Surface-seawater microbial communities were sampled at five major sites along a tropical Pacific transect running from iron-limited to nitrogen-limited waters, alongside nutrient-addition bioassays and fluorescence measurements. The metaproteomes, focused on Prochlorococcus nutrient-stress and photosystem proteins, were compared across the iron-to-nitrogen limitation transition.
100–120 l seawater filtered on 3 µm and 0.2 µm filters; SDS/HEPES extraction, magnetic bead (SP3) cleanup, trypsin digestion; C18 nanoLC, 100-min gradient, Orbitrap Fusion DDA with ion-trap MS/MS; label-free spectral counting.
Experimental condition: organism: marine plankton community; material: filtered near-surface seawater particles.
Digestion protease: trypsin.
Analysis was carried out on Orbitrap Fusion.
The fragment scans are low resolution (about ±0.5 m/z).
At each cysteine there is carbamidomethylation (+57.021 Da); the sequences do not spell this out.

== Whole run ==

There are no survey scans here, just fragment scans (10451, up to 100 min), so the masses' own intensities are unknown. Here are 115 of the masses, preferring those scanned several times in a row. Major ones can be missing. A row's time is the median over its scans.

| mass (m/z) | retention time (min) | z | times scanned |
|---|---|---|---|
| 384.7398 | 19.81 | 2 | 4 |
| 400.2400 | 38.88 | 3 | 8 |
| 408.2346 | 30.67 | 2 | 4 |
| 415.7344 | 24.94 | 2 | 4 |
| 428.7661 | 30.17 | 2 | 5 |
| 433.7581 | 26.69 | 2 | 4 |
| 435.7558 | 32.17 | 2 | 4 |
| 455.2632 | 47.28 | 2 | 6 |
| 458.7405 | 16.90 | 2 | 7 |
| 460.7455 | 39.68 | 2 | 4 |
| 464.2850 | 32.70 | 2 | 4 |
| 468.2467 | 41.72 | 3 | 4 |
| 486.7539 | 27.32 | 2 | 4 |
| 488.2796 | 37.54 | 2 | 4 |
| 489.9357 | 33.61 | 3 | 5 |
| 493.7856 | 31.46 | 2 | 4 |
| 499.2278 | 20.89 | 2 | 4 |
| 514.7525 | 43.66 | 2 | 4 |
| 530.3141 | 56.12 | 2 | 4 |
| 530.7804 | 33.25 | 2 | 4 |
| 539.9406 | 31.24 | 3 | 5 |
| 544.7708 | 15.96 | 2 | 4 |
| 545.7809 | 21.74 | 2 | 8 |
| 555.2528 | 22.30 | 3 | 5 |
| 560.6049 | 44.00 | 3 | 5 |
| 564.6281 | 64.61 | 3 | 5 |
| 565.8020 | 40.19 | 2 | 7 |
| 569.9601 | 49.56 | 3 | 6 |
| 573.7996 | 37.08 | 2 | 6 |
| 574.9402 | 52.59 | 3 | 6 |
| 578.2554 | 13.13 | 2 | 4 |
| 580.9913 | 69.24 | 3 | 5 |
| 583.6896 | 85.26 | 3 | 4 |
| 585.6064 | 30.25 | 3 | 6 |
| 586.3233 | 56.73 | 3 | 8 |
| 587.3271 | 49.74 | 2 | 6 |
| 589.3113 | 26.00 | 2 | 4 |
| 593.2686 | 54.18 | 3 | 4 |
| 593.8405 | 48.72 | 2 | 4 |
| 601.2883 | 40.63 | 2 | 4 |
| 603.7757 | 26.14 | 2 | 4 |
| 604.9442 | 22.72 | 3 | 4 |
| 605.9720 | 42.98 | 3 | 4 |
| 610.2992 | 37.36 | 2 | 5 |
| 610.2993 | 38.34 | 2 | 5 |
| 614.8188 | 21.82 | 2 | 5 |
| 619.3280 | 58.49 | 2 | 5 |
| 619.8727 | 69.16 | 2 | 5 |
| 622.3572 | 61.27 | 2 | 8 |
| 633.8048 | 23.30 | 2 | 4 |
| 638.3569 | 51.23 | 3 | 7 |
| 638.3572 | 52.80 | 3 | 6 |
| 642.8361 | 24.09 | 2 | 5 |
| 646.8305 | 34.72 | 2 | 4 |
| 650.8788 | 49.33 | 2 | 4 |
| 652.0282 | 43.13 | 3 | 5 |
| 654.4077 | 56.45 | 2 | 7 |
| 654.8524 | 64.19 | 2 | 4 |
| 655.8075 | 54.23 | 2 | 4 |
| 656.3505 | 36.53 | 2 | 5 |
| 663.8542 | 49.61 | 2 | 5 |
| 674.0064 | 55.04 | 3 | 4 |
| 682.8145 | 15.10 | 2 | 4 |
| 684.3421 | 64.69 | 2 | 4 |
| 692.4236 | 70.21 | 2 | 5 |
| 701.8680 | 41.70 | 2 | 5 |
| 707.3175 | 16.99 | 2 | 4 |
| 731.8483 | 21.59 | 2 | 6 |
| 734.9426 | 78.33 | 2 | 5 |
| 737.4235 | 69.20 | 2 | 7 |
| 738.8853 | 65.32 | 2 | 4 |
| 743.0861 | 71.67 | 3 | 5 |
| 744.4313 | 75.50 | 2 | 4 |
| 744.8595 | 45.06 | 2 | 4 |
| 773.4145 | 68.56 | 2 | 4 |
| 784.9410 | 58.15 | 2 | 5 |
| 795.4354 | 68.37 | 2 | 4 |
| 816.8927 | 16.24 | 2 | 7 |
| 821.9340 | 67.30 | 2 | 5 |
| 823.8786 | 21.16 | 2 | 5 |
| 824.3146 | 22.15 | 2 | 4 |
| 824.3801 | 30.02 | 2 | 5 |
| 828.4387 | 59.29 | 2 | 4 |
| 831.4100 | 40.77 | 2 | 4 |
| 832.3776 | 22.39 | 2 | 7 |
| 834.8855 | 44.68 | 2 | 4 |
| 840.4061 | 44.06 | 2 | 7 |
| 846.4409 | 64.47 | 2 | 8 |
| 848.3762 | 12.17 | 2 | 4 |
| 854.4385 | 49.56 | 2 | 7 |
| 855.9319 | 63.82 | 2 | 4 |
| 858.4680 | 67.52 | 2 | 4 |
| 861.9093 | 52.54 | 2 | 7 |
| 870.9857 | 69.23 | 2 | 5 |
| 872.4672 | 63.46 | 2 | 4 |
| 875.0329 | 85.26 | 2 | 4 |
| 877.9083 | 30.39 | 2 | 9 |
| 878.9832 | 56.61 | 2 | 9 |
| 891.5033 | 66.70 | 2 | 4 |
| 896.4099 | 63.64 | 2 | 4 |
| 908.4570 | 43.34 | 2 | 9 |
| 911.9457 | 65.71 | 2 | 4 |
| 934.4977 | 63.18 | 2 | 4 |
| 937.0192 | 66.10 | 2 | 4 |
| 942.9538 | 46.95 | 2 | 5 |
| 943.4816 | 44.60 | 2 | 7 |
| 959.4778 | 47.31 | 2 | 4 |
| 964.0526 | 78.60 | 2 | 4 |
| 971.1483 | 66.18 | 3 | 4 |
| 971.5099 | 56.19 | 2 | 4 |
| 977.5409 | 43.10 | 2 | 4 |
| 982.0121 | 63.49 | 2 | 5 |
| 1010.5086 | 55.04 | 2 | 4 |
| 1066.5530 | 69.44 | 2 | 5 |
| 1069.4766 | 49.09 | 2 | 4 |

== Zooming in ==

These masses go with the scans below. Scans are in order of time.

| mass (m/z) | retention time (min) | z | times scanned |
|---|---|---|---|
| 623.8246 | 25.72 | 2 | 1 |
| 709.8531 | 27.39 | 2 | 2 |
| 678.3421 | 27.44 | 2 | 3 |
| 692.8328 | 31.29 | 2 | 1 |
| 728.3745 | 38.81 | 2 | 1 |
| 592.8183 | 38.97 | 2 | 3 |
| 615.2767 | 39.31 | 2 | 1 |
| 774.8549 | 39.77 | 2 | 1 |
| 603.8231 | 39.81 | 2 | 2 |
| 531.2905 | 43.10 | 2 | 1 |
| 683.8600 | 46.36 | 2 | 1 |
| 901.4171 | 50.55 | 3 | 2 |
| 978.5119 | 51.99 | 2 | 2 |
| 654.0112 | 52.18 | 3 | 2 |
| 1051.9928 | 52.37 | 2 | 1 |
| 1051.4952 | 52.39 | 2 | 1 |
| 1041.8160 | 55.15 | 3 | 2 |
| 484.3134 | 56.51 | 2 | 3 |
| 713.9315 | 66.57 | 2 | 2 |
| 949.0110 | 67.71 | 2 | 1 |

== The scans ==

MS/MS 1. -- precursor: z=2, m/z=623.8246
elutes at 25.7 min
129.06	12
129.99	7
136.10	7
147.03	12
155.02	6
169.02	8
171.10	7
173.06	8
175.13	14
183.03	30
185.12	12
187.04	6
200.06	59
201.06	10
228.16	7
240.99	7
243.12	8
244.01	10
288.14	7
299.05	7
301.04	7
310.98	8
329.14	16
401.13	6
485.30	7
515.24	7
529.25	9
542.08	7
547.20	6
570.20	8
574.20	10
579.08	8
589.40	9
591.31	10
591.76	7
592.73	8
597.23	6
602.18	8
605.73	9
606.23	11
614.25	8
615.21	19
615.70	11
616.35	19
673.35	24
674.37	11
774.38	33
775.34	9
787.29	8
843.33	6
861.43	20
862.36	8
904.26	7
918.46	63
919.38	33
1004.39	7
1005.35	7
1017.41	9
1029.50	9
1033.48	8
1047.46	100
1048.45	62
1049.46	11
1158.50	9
What each peak is: y1+ +R (175.13), y2+ +L (288.14), y3+ +L (401.13), y4+ +N (515.24), y5+ +T (616.35), y6+ +G (673.35), y7+ +T (774.38), y8+ +S (861.43), y9+ +G (918.46), y10+ +E (1047.46), b2+ +AQ (200.06), b3+ +E (329.14), b6+ +GST (574.20), y10-H2O+ (1029.50), y11-NH3+ (1158.50), b2-NH3+ (183.03), b3-H2O+ (310.98), b7-NH3+ (614.25), a3+ (301.04), y6+ 13C (674.37), y7+ 13C (775.34), y8+ 13C (862.36), y9+ 13C (919.38), y10+ 13C (1048.45)
Rank 1: AQEGSTGTNLLR, high, 99%

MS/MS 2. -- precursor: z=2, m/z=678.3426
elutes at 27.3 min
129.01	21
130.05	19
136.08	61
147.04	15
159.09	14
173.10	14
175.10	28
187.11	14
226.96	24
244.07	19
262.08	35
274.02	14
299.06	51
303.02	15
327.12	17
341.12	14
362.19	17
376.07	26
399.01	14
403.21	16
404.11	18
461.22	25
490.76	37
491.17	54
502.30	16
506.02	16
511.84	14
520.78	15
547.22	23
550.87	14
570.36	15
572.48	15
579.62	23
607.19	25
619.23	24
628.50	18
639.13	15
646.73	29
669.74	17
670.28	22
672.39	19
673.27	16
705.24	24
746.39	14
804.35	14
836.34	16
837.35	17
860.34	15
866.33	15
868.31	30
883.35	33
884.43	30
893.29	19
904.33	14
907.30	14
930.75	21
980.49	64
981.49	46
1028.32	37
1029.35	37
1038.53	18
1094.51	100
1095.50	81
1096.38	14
What each peak is: y1+ +R (175.10), y3+ +VE (403.21), y4+ +V (502.30), y6+ +GI (672.39), y8+ +PN (883.35), y9+ +P (980.49), y9++ (491.17), y11+ +GG (1094.51), b2+ +TC (262.08), b4+ +GG (376.07), b2-H2O+ (244.07), b9-H2O+ (836.34), b9-NH3+ (837.35), y9+ 13C (981.49), y11+ 13C (1095.50)
Rank 1: TCGGPPNGIVVER, high, 99%

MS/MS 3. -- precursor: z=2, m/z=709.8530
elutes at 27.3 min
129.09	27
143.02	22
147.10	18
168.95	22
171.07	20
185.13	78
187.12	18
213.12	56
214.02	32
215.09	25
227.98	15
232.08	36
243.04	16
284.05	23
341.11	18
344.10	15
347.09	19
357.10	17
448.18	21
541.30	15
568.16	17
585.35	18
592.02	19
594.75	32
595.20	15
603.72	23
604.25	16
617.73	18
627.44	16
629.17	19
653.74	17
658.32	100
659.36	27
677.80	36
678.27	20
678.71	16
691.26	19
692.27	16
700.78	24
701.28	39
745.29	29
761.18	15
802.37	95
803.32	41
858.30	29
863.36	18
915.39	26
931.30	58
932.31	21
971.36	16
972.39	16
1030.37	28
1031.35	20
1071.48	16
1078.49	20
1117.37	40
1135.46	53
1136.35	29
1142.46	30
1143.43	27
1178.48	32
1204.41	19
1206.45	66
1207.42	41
What each peak is: y2+ +GR (232.08), y3+ +D (347.09), y4+ +T (448.18), y6+ +PL (658.32), y7+ +S (745.29), y8+ +G (802.37), y9+ +E (931.30), y10+ +M(ox) (1078.49), y11+ +G (1135.46), y11++ (568.16), y12+ +A (1206.45), y12++ (603.72), b2+ +IV (213.12), b3+ +A (284.05), b4+ +G (341.11), b8+ (761.18), b9+ +P (858.30), b10+ +L (971.36), a2+ (185.13), prec-H2O++ (701.28), y6+ 13C (659.36), y8+ 13C (803.32), y9+ 13C (932.31), y11+ 13C (1136.35), y12+ 13C (1207.42)
Rank 1: IVAGM(ox)EGSPLTDGR, high, 99%

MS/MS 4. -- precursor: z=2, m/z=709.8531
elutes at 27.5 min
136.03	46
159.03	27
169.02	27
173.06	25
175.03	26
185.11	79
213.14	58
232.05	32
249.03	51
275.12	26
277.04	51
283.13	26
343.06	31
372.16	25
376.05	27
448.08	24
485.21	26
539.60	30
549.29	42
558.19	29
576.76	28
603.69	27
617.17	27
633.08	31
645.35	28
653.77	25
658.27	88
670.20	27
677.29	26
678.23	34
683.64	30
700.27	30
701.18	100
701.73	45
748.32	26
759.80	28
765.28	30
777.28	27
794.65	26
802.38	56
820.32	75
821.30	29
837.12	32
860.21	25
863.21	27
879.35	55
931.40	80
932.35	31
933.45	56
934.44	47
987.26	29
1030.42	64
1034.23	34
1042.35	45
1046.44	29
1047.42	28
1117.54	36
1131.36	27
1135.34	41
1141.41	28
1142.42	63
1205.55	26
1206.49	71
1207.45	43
Same precursor as scan 3 and at about the same time. Shared peaks include that scan's y2+, y4+, y6+, y8+, y9+, y11+, y12+ and y12++.
What each peak is: y1+ +R (175.03), y2+ +G (232.05), y4+ +TD (448.08), y6+ +PL (658.27), y8+ +GS (802.38), y9+ +E (931.40), y11+ +GM(ox) (1135.34), y12+ +A (1206.49), y12++ (603.69), y13++ +V (653.77), b2+ +IV (213.14), b6+ (617.17), a2+ (185.11), prec-H2O++ (701.18), y9+ 13C (932.35), y12+ 13C (1207.45)
Rank 1: IVAGM(ox)EGSPLTDGR, high, 99%

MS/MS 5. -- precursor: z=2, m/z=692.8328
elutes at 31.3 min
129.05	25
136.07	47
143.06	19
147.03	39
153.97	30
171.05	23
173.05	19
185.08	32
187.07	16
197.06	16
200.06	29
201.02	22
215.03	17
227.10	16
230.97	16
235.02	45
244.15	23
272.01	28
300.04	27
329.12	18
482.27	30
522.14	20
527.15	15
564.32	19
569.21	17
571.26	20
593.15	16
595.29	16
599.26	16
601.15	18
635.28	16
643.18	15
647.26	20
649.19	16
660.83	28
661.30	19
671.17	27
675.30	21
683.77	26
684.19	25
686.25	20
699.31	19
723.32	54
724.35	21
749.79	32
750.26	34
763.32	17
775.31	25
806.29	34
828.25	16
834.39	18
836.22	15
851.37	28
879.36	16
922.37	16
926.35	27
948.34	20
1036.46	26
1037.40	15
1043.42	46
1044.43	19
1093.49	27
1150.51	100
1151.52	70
What each peak is: y1+ +K (147.03), y4+ +SFT (482.27), y5+ +L (595.29), y7+ +GA (723.32), y8+ +Q (851.37), y9+ +A (922.37), y11+ +GG (1036.46), y12+ +G (1093.49), y13+ +G (1150.51), b2+ +SM(ox) (235.02), y1-H2O+ (129.05), y8-NH3+ (834.39), y14++ or y6-NH3+ (649.19), prec-H2O++ (683.77), y7+ 13C (724.35), y11+ 13C (1037.40), y13+ 13C (1151.52)
Rank 1: SM(ox)GGGGAQGALSFTK, high, 99%

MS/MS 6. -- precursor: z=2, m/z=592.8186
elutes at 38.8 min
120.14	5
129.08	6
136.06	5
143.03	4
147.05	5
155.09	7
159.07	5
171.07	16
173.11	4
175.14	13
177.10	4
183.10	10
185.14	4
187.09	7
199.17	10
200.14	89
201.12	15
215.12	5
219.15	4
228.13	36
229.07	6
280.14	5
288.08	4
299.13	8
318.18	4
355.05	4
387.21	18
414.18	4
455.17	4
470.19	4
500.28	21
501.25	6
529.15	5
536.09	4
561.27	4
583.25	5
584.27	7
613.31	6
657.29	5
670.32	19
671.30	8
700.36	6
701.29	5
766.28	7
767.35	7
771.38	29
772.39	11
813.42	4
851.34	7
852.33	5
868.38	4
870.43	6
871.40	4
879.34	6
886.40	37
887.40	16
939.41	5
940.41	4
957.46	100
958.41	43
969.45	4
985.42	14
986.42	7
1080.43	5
What each peak is: y1+ +R (175.14), y3+ +PD (387.21), y4+ +L (500.28), y5+ +I (613.31), y6+ +G (670.32), y7+ +T (771.38), y8+ +D (886.40), y9+ +A (957.46), b2+ +NI (228.13), b3+ +A (299.13), b4+ +D (414.18), y8-H2O+ (868.38), y9-H2O+ (939.41), a2+ (200.14), a7+ (657.29), y4+ 13C (501.25), y6+ 13C (671.30), y7+ 13C (772.39), y8+ 13C (887.40), y9+ 13C (958.41)
Rank 1: NIADTGILPDR, high, 99%

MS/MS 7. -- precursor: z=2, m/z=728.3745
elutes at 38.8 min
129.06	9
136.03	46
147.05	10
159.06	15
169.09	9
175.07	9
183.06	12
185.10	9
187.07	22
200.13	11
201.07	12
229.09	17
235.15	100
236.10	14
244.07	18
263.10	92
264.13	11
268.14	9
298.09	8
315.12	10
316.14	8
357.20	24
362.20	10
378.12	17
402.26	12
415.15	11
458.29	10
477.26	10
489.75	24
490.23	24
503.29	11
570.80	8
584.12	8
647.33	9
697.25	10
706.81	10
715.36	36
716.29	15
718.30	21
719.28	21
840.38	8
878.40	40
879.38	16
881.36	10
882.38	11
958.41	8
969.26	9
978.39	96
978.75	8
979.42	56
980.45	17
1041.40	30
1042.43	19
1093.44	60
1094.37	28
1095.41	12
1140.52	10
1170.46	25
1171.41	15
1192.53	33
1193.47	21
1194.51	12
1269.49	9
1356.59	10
What each peak is: y1+ +K (147.05), y3+ +PI (357.20), y4+ +T (458.29), y7+ +GAE (715.36), y8+ +Y (878.40), y9+ +Y (1041.40), y10+ +E (1170.46), y11+ +V (1269.49), y12+ +S (1356.59), b2+ +VS (187.07), b4+ +VE (415.15), y1-H2O+ (129.06), b2-H2O+ (169.09), b3-H2O+ (268.14), a2+ (159.06), prec-H2O++ (719.28), imm Y (136.03), y7+ 13C (716.29), y8+ 13C (879.38), y9+ 13C (1042.43), y10+ 13C (1171.41)
Rank 1: VSVEYYGAETPIK, high, 99%

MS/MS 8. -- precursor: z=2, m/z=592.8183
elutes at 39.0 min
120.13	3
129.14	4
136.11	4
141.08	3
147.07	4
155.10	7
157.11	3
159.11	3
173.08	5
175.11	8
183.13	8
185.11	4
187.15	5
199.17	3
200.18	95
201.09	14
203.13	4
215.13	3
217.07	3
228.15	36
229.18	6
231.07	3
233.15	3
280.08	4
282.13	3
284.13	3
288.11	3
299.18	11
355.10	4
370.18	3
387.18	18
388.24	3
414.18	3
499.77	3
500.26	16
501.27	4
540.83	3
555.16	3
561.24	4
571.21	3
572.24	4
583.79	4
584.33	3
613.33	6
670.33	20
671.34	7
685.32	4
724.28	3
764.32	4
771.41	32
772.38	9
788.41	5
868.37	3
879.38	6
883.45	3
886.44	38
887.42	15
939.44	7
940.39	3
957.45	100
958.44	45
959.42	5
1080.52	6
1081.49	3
The same precursor as scan 6 and at about the same time. Recurring here: scan 6's y1+, y3+, y4+, y5+, y6+, y7+, y8+ and y9+.
What each peak is: y1+ +R (175.11), y3+ +PD (387.18), y4+ +L (500.26), y5+ +I (613.33), y6+ +G (670.33), y7+ +T (771.41), y8+ +D (886.44), y9+ +A (957.45), b2+ +NI (228.15), b3+ +A (299.18), b4+ +D (414.18), b6+ +TG (572.24), b7+ +I (685.32), y1-H2O+ (157.11), y3-NH3+ (370.18), y8-H2O+ (868.37), y9-H2O+ (939.44), b3-NH3+ (282.13), b6-NH3+ (555.16), a2+ (200.18), prec-H2O++ (583.79), y3+ 13C (388.24), y4+ 13C (501.27), y6+ 13C (671.34), y7+ 13C (772.38), y8+ 13C (887.42), y9+ 13C (958.44)
Rank 1: NIADTGILPDR, high, 99%

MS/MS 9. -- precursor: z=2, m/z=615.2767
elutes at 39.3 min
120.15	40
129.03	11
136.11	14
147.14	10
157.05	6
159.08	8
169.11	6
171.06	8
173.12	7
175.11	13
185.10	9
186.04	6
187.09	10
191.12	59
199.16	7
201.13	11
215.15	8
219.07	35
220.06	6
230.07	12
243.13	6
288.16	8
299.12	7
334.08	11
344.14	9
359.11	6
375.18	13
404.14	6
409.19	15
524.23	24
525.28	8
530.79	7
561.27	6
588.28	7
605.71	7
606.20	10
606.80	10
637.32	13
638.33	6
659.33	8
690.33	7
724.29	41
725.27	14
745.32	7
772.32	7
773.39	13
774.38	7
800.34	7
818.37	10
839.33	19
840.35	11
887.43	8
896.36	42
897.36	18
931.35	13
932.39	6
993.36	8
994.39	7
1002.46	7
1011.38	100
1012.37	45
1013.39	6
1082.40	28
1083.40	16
What each peak is: y1+ +R (175.11), y3+ +SF (409.19), y4+ +D (524.23), y5+ +I (637.32), y6+ +S (724.29), y7+ +D (839.33), y8+ +G (896.36), y9+ +D (1011.38), y10+ +A (1082.40), b2+ +FA (219.07), b3+ +D (334.08), y1-H2O+ (157.05), y9-H2O+ (993.36), b2-H2O+ (201.13), a2+ (191.12), prec-H2O++ (606.20), y4+ 13C (525.28), y5+ 13C (638.33), y6+ 13C (725.27), y7+ 13C (840.35), y8+ 13C (897.36), y9+ 13C (1012.37), y10+ 13C (1083.40)
Rank 1: FADGDSIDSFR, high, 99%

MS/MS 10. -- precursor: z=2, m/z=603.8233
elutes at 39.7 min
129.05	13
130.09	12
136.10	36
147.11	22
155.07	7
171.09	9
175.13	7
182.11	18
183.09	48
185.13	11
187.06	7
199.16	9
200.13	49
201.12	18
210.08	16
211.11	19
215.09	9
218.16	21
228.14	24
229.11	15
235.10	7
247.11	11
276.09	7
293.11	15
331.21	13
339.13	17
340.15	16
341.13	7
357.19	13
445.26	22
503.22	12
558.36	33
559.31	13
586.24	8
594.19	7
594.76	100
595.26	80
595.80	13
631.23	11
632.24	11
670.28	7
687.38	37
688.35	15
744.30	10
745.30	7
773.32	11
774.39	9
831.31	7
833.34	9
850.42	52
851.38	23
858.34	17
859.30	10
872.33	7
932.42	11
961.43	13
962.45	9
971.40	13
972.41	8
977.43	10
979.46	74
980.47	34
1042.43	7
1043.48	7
What each peak is: y1+ +K (147.11), y2+ +A (218.16), y3+ +L (331.21), y4+ +N (445.26), y5+ +L (558.36), y6+ +E (687.38), y7+ +Y (850.42), y8+ +E (979.46), b2+ +QV (228.14), b3+ +E (357.19), y1-H2O+ (129.05), y6-NH3+ (670.28), b2-H2O+ (210.08), b2-NH3+ (211.11), b3-H2O+ (339.13), b4-NH3+ (503.22), b5-H2O+ (631.23), b6-H2O+ (744.30), b7-H2O+ (858.34), b8-H2O+ (971.40), b9-H2O+ (1042.43), a2+ (200.13), prec-H2O++ (594.76), imm Y (136.10), y5+ 13C (559.31), y6+ 13C (688.35), y7+ 13C (851.38), b7-H2O+ 13C (859.30), y8+ 13C (980.47)
Rank 1: QVEYELNLAK, high, 99%

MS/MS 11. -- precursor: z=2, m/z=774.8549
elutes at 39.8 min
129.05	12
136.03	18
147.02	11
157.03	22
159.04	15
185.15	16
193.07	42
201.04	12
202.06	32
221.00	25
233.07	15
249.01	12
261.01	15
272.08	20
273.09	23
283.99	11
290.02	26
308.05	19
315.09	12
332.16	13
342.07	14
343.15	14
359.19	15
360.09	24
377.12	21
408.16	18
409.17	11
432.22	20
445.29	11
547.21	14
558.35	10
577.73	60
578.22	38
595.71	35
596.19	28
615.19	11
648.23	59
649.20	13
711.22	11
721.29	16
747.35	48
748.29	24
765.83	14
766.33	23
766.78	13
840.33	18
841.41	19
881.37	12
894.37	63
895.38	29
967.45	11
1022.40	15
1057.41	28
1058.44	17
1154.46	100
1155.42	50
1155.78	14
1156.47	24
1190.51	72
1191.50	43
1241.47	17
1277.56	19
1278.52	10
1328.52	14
What each peak is: y3+ +QER (432.22), y4+ +D (547.21), y5+ +T (648.23), y6+ +V (747.35), y7+ +F (894.37), y8+ +Y (1057.41), y9+ +P (1154.46), y9++ (577.73), y10+ +S (1241.47), y11+ +S (1328.52), b2+ +GY (221.00), b3+ +S (308.05), y1-H2O+ (157.03), b3-H2O+ (290.02), b4-H2O+ (377.12), a2+ (193.07), prec-H2O++ (765.83), imm Y (136.03), y5+ 13C (649.20), y6+ 13C (748.29), y7+ 13C (895.38), y8+ 13C (1058.44), y9+ 13C (1155.42)
Rank 1: GYSSPYFVTDQER, high, 99%

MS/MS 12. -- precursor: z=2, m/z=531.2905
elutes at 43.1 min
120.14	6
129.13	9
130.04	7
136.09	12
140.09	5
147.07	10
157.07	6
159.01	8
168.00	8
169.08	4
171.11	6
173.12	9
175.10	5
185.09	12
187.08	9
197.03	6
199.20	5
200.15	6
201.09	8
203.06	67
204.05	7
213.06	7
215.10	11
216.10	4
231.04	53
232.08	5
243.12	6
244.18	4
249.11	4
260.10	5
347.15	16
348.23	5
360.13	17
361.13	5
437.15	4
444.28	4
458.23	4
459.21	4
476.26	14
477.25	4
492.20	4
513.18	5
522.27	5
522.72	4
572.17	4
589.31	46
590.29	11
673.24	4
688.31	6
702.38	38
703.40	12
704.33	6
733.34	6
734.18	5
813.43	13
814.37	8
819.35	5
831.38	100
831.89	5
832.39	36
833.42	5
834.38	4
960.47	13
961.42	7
What each peak is: y1+ +K (147.07), y2+ +L (260.10), y3+ +S (347.15), y4+ +E (476.26), y5+ +L (589.31), y6+ +I (702.38), y7+ +E (831.38), y8+ +E (960.47), b2+ +TE (231.04), b3+ +E (360.13), y1-H2O+ (129.13), y2-NH3+ (243.12), y4-H2O+ (458.23), y4-NH3+ (459.21), y7-H2O+ (813.43), b2-H2O+ (213.06), a2+ (203.06), prec-H2O++ (522.27), b3+ 13C (361.13), y4+ 13C (477.25), y5+ 13C (590.29), y6+ 13C (703.40), y8+ 13C (961.42)
Rank 1: TEEILESLK, high, 99%

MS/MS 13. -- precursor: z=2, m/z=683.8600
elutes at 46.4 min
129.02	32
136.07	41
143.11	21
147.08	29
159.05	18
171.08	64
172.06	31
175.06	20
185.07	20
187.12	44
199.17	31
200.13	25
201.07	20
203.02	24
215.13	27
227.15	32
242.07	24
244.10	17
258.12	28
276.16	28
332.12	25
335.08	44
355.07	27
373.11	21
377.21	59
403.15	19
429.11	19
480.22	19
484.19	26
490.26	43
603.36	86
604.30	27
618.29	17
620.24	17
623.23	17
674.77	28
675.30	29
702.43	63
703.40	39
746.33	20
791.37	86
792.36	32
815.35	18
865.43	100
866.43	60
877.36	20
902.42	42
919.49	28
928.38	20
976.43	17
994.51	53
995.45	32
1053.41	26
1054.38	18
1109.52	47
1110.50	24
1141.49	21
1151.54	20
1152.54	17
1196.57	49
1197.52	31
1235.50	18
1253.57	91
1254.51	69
What each peak is: y1+ +K (147.08), y3+ +SE(me) (377.21), y4+ +L (490.26), y5+ +L (603.36), y6+ +V (702.43), y7+ +Y (865.43), y8+ +E (994.51), y9+ +D (1109.52), y10+ +S (1196.57), y11+ +G (1253.57), b2+ +LG (171.08), b3+ +S (258.12), b4+ +D (373.11), b8+ (877.36), y1-H2O+ (129.02), y11-H2O++ (618.29), b4-H2O+ (355.07), b5-H2O+ (484.19), b7-H2O+ (746.33), a2+ (143.11), prec-H2O++ (674.77), imm Y (136.07), y5+ 13C (604.30), y7+ 13C (866.43), y8+ 13C (995.45), y9+ 13C (1110.50), y10+ 13C (1197.52), y11+ 13C (1254.51)
Rank 1: LGSDEYVLLSE(me)K, medium, 75%

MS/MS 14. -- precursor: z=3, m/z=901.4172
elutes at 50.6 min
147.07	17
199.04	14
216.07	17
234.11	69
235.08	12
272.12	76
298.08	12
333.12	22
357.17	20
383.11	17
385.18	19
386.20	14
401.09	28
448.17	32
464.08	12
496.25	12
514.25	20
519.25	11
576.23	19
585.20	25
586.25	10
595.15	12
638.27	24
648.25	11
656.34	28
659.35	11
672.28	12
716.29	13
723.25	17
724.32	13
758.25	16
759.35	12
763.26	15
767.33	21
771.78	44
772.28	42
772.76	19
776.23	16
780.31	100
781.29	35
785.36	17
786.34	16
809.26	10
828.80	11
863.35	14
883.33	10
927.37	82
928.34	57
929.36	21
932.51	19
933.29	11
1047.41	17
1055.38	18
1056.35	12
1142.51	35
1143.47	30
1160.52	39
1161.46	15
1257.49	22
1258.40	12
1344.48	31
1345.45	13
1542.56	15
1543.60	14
What each peak is: none
Rank 1: none found

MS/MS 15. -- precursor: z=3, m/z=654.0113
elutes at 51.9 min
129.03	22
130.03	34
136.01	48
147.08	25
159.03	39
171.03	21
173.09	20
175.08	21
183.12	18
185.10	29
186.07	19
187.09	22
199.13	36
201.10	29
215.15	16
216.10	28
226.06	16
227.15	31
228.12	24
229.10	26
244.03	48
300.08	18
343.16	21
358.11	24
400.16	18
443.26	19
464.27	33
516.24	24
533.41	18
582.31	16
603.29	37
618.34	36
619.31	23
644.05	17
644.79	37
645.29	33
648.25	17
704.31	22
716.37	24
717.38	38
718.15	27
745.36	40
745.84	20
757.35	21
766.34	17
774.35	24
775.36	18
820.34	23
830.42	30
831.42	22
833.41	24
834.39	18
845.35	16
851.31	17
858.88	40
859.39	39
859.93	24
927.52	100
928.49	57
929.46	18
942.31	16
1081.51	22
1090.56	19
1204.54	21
What each peak is: y1+ +R (175.08), y5+ (618.34), y6+ +V (717.38), y8+ +PL (927.52), y8++ (464.27), y9+ +Y (1090.56), y10+ +N (1204.54), y10++ (603.29), y13++ +GDI (745.36), y16++ +GGI (858.88), b2+ +NE (244.03), b4+ +GG (358.11), b2-H2O+ (226.06), b16-H2O++ (820.34), a2+ (216.10), y7+ or y15++ (830.42), prec-H2O+++ (648.25), imm Y (136.01), y8+ 13C (928.49)
Rank 1: NEGGIGDINYPLVSDLKR, high, 99%

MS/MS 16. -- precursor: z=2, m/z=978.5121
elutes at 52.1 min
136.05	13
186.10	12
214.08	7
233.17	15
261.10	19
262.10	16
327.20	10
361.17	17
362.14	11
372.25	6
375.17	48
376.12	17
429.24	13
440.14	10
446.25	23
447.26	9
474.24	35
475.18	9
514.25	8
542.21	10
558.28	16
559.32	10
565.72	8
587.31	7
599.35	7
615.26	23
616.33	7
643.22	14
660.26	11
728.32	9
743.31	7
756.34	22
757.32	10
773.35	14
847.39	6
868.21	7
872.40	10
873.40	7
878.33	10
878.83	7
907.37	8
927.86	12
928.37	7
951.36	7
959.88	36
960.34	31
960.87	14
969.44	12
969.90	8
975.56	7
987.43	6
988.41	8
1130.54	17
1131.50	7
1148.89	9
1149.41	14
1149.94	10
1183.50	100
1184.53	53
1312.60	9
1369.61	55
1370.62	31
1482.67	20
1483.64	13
What each peak is: y3+ +NTK (362.14), y5+ +PV (558.28), y6+ +G (615.26), y7+ +Q (743.31), y8+ +E (872.40), y9+ +D (987.43), y11+ +PV (1183.50), y12+ +E (1312.60), y13+ +G (1369.61), y14+ +L (1482.67), b2+ +IF (261.10), b3+ +N (375.17), b4+ +V (474.24), b5+ +L (587.31), b7+ +GE (773.35), b7-NH3+ (756.34), b9-H2O+ (951.36), a2+ (233.17), a4+ (446.25), b3+ 13C (376.12), b4+ 13C (475.18), b7-NH3+ 13C (757.32), y8+ 13C (873.40), y11+ 13C (1184.53), y13+ 13C (1370.62), y14+ 13C (1483.64)
Rank 1: IFNVLGEPVDEQGPVNTK, high, 99%

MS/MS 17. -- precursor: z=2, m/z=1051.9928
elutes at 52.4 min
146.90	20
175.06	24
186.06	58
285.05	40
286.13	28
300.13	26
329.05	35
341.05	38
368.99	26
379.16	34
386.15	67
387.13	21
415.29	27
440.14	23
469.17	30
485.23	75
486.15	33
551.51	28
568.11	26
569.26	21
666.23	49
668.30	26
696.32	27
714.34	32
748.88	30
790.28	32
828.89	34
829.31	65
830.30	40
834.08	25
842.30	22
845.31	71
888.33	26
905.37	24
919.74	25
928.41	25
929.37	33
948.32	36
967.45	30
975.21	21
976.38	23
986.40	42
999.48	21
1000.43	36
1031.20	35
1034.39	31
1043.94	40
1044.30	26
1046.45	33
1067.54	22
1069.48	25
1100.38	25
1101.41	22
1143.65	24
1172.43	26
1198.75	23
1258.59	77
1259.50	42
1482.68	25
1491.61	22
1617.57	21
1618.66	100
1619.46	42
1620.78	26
What each peak is: y5+ (666.23), y6+ +Y (829.31), y7+ +V (928.41), y8+ +A (999.48), y9+ +T (1100.38), y11+ +SA (1258.59), y14+ +PDF (1617.57), y15++ +A (845.31), b3+ +VGQ (285.05), b5+ +EA (485.23), a4+ (386.15), b5+ 13C (486.15), y6+ 13C (830.30), y9+ 13C (1101.41), y11+ 13C (1259.50)
Rank 1: VGQEAPDFSATAVYDQEFK via the M+1 peak, fairly high, 85%; or VGQ(deam)EAPDFSATAVYDQEFK, very low, 10%

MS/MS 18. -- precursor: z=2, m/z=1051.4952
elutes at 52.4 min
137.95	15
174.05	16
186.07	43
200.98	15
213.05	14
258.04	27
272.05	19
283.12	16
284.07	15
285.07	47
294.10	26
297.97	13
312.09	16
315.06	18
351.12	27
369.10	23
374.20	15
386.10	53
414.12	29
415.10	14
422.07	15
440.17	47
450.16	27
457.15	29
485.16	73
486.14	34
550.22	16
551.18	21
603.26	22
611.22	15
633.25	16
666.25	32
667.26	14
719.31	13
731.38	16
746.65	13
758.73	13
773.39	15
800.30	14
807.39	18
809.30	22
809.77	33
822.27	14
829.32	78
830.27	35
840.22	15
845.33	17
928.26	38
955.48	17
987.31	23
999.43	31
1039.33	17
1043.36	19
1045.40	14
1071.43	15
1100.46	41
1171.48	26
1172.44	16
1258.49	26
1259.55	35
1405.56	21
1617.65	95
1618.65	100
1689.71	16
What each peak is: y2+ +FK (294.10), y4+ +QE (551.18), y5+ +D (666.25), y6+ +Y (829.32), y7+ +V (928.26), y8+ +A (999.43), y9+ +T (1100.46), y10+ +A (1171.48), y11+ +S (1258.49), y12+ +F (1405.56), y14+ +PD (1617.65), y14++ (809.77), y15++ +A (845.33), b3+ +VGQ (285.07), b4+ +E (414.12), b5+ +A (485.16), y14-H2O++ (800.30), a4+ (386.10), a5+ (457.15), prec-NH3++ (1043.36), y5+ 13C (667.26), y6+ 13C (830.27), y10+ 13C (1172.44), y14+ 13C (1618.65)
Rank 1: VGQEAPDFSATAVYDQEFK, high, 99%

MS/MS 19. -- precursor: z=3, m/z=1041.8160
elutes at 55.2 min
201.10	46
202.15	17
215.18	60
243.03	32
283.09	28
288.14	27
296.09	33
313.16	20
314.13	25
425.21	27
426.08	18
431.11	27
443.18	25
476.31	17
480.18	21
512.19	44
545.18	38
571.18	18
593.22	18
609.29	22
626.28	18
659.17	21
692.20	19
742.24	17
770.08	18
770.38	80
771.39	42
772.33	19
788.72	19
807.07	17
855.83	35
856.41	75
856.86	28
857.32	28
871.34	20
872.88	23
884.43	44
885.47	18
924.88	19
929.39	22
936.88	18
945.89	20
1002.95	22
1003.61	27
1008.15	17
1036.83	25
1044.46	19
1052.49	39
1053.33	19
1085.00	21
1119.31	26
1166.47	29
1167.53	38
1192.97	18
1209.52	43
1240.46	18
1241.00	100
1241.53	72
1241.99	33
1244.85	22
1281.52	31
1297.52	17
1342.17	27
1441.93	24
What each peak is: y3+ +HFK (431.11), y6+ +PEI (770.38), y7+ +N (884.43), y9+ +PA (1052.49), y10+ +N (1166.47), y11+ +D (1281.52), y15++ (856.41), y15+++ (571.18), y16++ +M(ox) (929.39), y17++ +F (1002.95), y21++ (1241.00), y22++ +N (1297.52), b2+ +EI (243.03), b3+ +A (314.13), b4+ +E (443.18), b10+ (1119.31), b18++ (1036.83), b3-H2O+ (296.09), b4-H2O+ (425.21), b5-H2O+ (512.19), b6-H2O+ (626.28), a2+ (215.18), y6+ 13C (771.39), y7+ 13C (885.47), y9+ 13C (1053.33)
Rank 1: EIAESNPSQYFM(ox)PGQFDNPANPEIHFK, high, 99%

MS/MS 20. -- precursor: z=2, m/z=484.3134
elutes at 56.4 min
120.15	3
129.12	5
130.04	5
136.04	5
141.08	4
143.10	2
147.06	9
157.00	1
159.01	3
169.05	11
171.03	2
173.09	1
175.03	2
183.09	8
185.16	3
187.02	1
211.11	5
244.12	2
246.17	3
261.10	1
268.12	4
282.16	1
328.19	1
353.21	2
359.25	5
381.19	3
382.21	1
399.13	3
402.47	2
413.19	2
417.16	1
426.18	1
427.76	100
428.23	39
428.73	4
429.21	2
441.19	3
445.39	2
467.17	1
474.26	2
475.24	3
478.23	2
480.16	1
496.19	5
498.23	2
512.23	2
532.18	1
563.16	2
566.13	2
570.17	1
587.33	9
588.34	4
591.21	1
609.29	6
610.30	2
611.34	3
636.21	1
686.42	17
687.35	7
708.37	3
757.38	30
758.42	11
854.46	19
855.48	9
What each peak is: y1+ +K (147.06), y2+ +V (246.17), y3+ +L (359.25), y4+ +D (474.26), y5+ +L (587.33), y6+ +V (686.42), y7+ +A (757.38), y8+ +P (854.46), y8++ (427.76), b2+ +IP (211.11), b4+ +AV (381.19), b6+ +LD (609.29), y1-H2O+ (129.12), y1-NH3+ (130.04), a2+ (183.09), a4+ (353.21), prec-H2O++ (475.24), y5+ 13C (588.34), b6+ 13C (610.30), y6+ 13C (687.35), y7+ 13C (758.42), y8+ 13C (855.48)
Rank 1: IPAVLDLVK, high, 99%

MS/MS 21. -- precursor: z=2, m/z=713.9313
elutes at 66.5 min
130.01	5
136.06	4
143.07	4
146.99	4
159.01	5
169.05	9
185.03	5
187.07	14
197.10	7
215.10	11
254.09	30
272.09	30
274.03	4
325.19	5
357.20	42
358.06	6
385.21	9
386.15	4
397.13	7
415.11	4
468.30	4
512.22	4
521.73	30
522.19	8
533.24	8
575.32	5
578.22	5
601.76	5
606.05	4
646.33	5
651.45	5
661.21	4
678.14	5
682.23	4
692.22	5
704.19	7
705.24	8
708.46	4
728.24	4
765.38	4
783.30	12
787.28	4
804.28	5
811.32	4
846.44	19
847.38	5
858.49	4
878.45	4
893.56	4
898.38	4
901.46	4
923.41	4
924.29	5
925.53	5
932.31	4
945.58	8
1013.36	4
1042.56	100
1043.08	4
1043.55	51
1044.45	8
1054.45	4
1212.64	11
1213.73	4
What each peak is: y1+ +K (146.99), y5+ (533.24), y6+ +I (646.33), y8+ +SI (846.44), y9+ +V (945.58), y10+ +P (1042.56), y10++ (521.73), y12+ +GL (1212.64), b2+ +IT (215.10), b3+ +G (272.09), b4+ +L (385.21), y1-NH3+ (130.01), b2-H2O+ (197.10), b3-H2O+ (254.09), a2+ (187.07), a4+ (357.20), y8+ 13C (847.38), y12+ 13C (1213.73)
Rank 1: ITGLPVSIISDAIK, high, 99%

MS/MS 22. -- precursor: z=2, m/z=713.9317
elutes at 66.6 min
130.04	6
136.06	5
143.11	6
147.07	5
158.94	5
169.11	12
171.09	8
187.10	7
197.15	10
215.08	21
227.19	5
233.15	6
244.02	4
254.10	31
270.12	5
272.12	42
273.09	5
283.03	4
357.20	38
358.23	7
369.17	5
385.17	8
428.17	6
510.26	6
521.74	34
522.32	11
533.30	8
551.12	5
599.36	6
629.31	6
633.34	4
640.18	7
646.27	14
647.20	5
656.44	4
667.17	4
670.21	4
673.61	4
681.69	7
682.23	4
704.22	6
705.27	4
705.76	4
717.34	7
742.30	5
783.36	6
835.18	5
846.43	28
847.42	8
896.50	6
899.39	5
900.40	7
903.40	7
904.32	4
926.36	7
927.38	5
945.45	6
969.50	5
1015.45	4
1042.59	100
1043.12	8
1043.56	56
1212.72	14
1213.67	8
Same precursor as scan 21 and at about the same time. Recurring here: that scan's y1+, y5+, y6+, y8+, y9+, y10+, y10++ and y12+.
What each peak is: y1+ +K (147.07), y5+ (533.30), y6+ +I (646.27), y8+ +SI (846.43), y9+ +V (945.45), y10+ +P (1042.59), y10++ (521.74), y12+ +GL (1212.72), b2+ +IT (215.08), b3+ +G (272.12), b4+ +L (385.17), y1-NH3+ (130.04), y4-H2O+ (428.17), y6-NH3+ (629.31), y7-NH3+ (742.30), b2-H2O+ (197.15), b3-H2O+ (254.10), a2+ (187.10), a4+ (357.20), y6+ 13C (647.20), y8+ 13C (847.42), y12+ 13C (1213.67)
Rank 1: ITGLPVSIISDAIK, high, 99%

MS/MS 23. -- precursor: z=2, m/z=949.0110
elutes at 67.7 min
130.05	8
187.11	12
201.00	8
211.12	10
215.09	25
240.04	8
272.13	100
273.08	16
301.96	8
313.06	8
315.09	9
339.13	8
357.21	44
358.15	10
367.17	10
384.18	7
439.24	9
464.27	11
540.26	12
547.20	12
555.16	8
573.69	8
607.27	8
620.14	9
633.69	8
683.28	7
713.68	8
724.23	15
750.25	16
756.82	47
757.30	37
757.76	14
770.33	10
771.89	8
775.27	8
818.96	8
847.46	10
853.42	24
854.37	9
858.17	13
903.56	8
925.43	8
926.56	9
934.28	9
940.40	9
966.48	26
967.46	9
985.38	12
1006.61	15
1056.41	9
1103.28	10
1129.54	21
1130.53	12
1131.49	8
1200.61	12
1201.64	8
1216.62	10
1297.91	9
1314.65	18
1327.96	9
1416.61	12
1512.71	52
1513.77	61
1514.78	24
What each peak is: y3+ +YTR (439.24), y4+ +T (540.26), y6+ +AL (724.23), y7+ +E (853.42), y8+ +I (966.48), y9+ +Y (1129.54), y10+ +A (1200.61), y11+ +N (1314.65), y13+ +PT (1512.71), y13++ (756.82), b2+ +TL (215.09), b3+ +G (272.13), b4-H2O+ (367.17), b5-H2O+ (464.27), a2+ (187.11), a4+ (357.21), a12+ (1216.62), y7+ 13C (854.37), y8+ 13C (967.46), y9+ 13C (1130.53), y10+ 13C (1201.64), y13+ 13C (1513.77)
Rank 1: TLGLPTNAYIEALTYTR, high, 99%

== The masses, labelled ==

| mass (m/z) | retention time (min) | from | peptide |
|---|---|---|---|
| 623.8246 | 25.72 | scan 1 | AQEGSTGTNLLR |
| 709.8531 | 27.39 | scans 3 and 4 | IVAGM(ox)EGSPLTDGR |
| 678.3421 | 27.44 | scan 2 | TCGGPPNGIVVER |
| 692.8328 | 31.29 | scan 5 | SM(ox)GGGGAQGALSFTK |
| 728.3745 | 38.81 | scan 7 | VSVEYYGAETPIK |
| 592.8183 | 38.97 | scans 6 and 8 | NIADTGILPDR |
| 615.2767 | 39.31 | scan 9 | FADGDSIDSFR |
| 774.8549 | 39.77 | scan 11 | GYSSPYFVTDQER |
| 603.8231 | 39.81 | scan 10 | QVEYELNLAK |
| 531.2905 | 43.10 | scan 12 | TEEILESLK |
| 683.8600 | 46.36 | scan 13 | LGSDEYVLLSE(me)K (uncertain) |
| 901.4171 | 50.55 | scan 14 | not assigned |
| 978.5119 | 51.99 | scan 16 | IFNVLGEPVDEQGPVNTK |
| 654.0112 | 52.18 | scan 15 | NEGGIGDINYPLVSDLKR |
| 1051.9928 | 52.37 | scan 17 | VGQEAPDFSATAVYDQEFK via the M+1 peak |
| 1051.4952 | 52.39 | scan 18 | VGQEAPDFSATAVYDQEFK |
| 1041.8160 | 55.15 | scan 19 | EIAESNPSQYFM(ox)PGQFDNPANPEIHFK |
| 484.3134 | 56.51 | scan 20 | IPAVLDLVK |
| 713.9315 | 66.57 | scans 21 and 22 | ITGLPVSIISDAIK |
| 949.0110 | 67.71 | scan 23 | TLGLPTNAYIEALTYTR |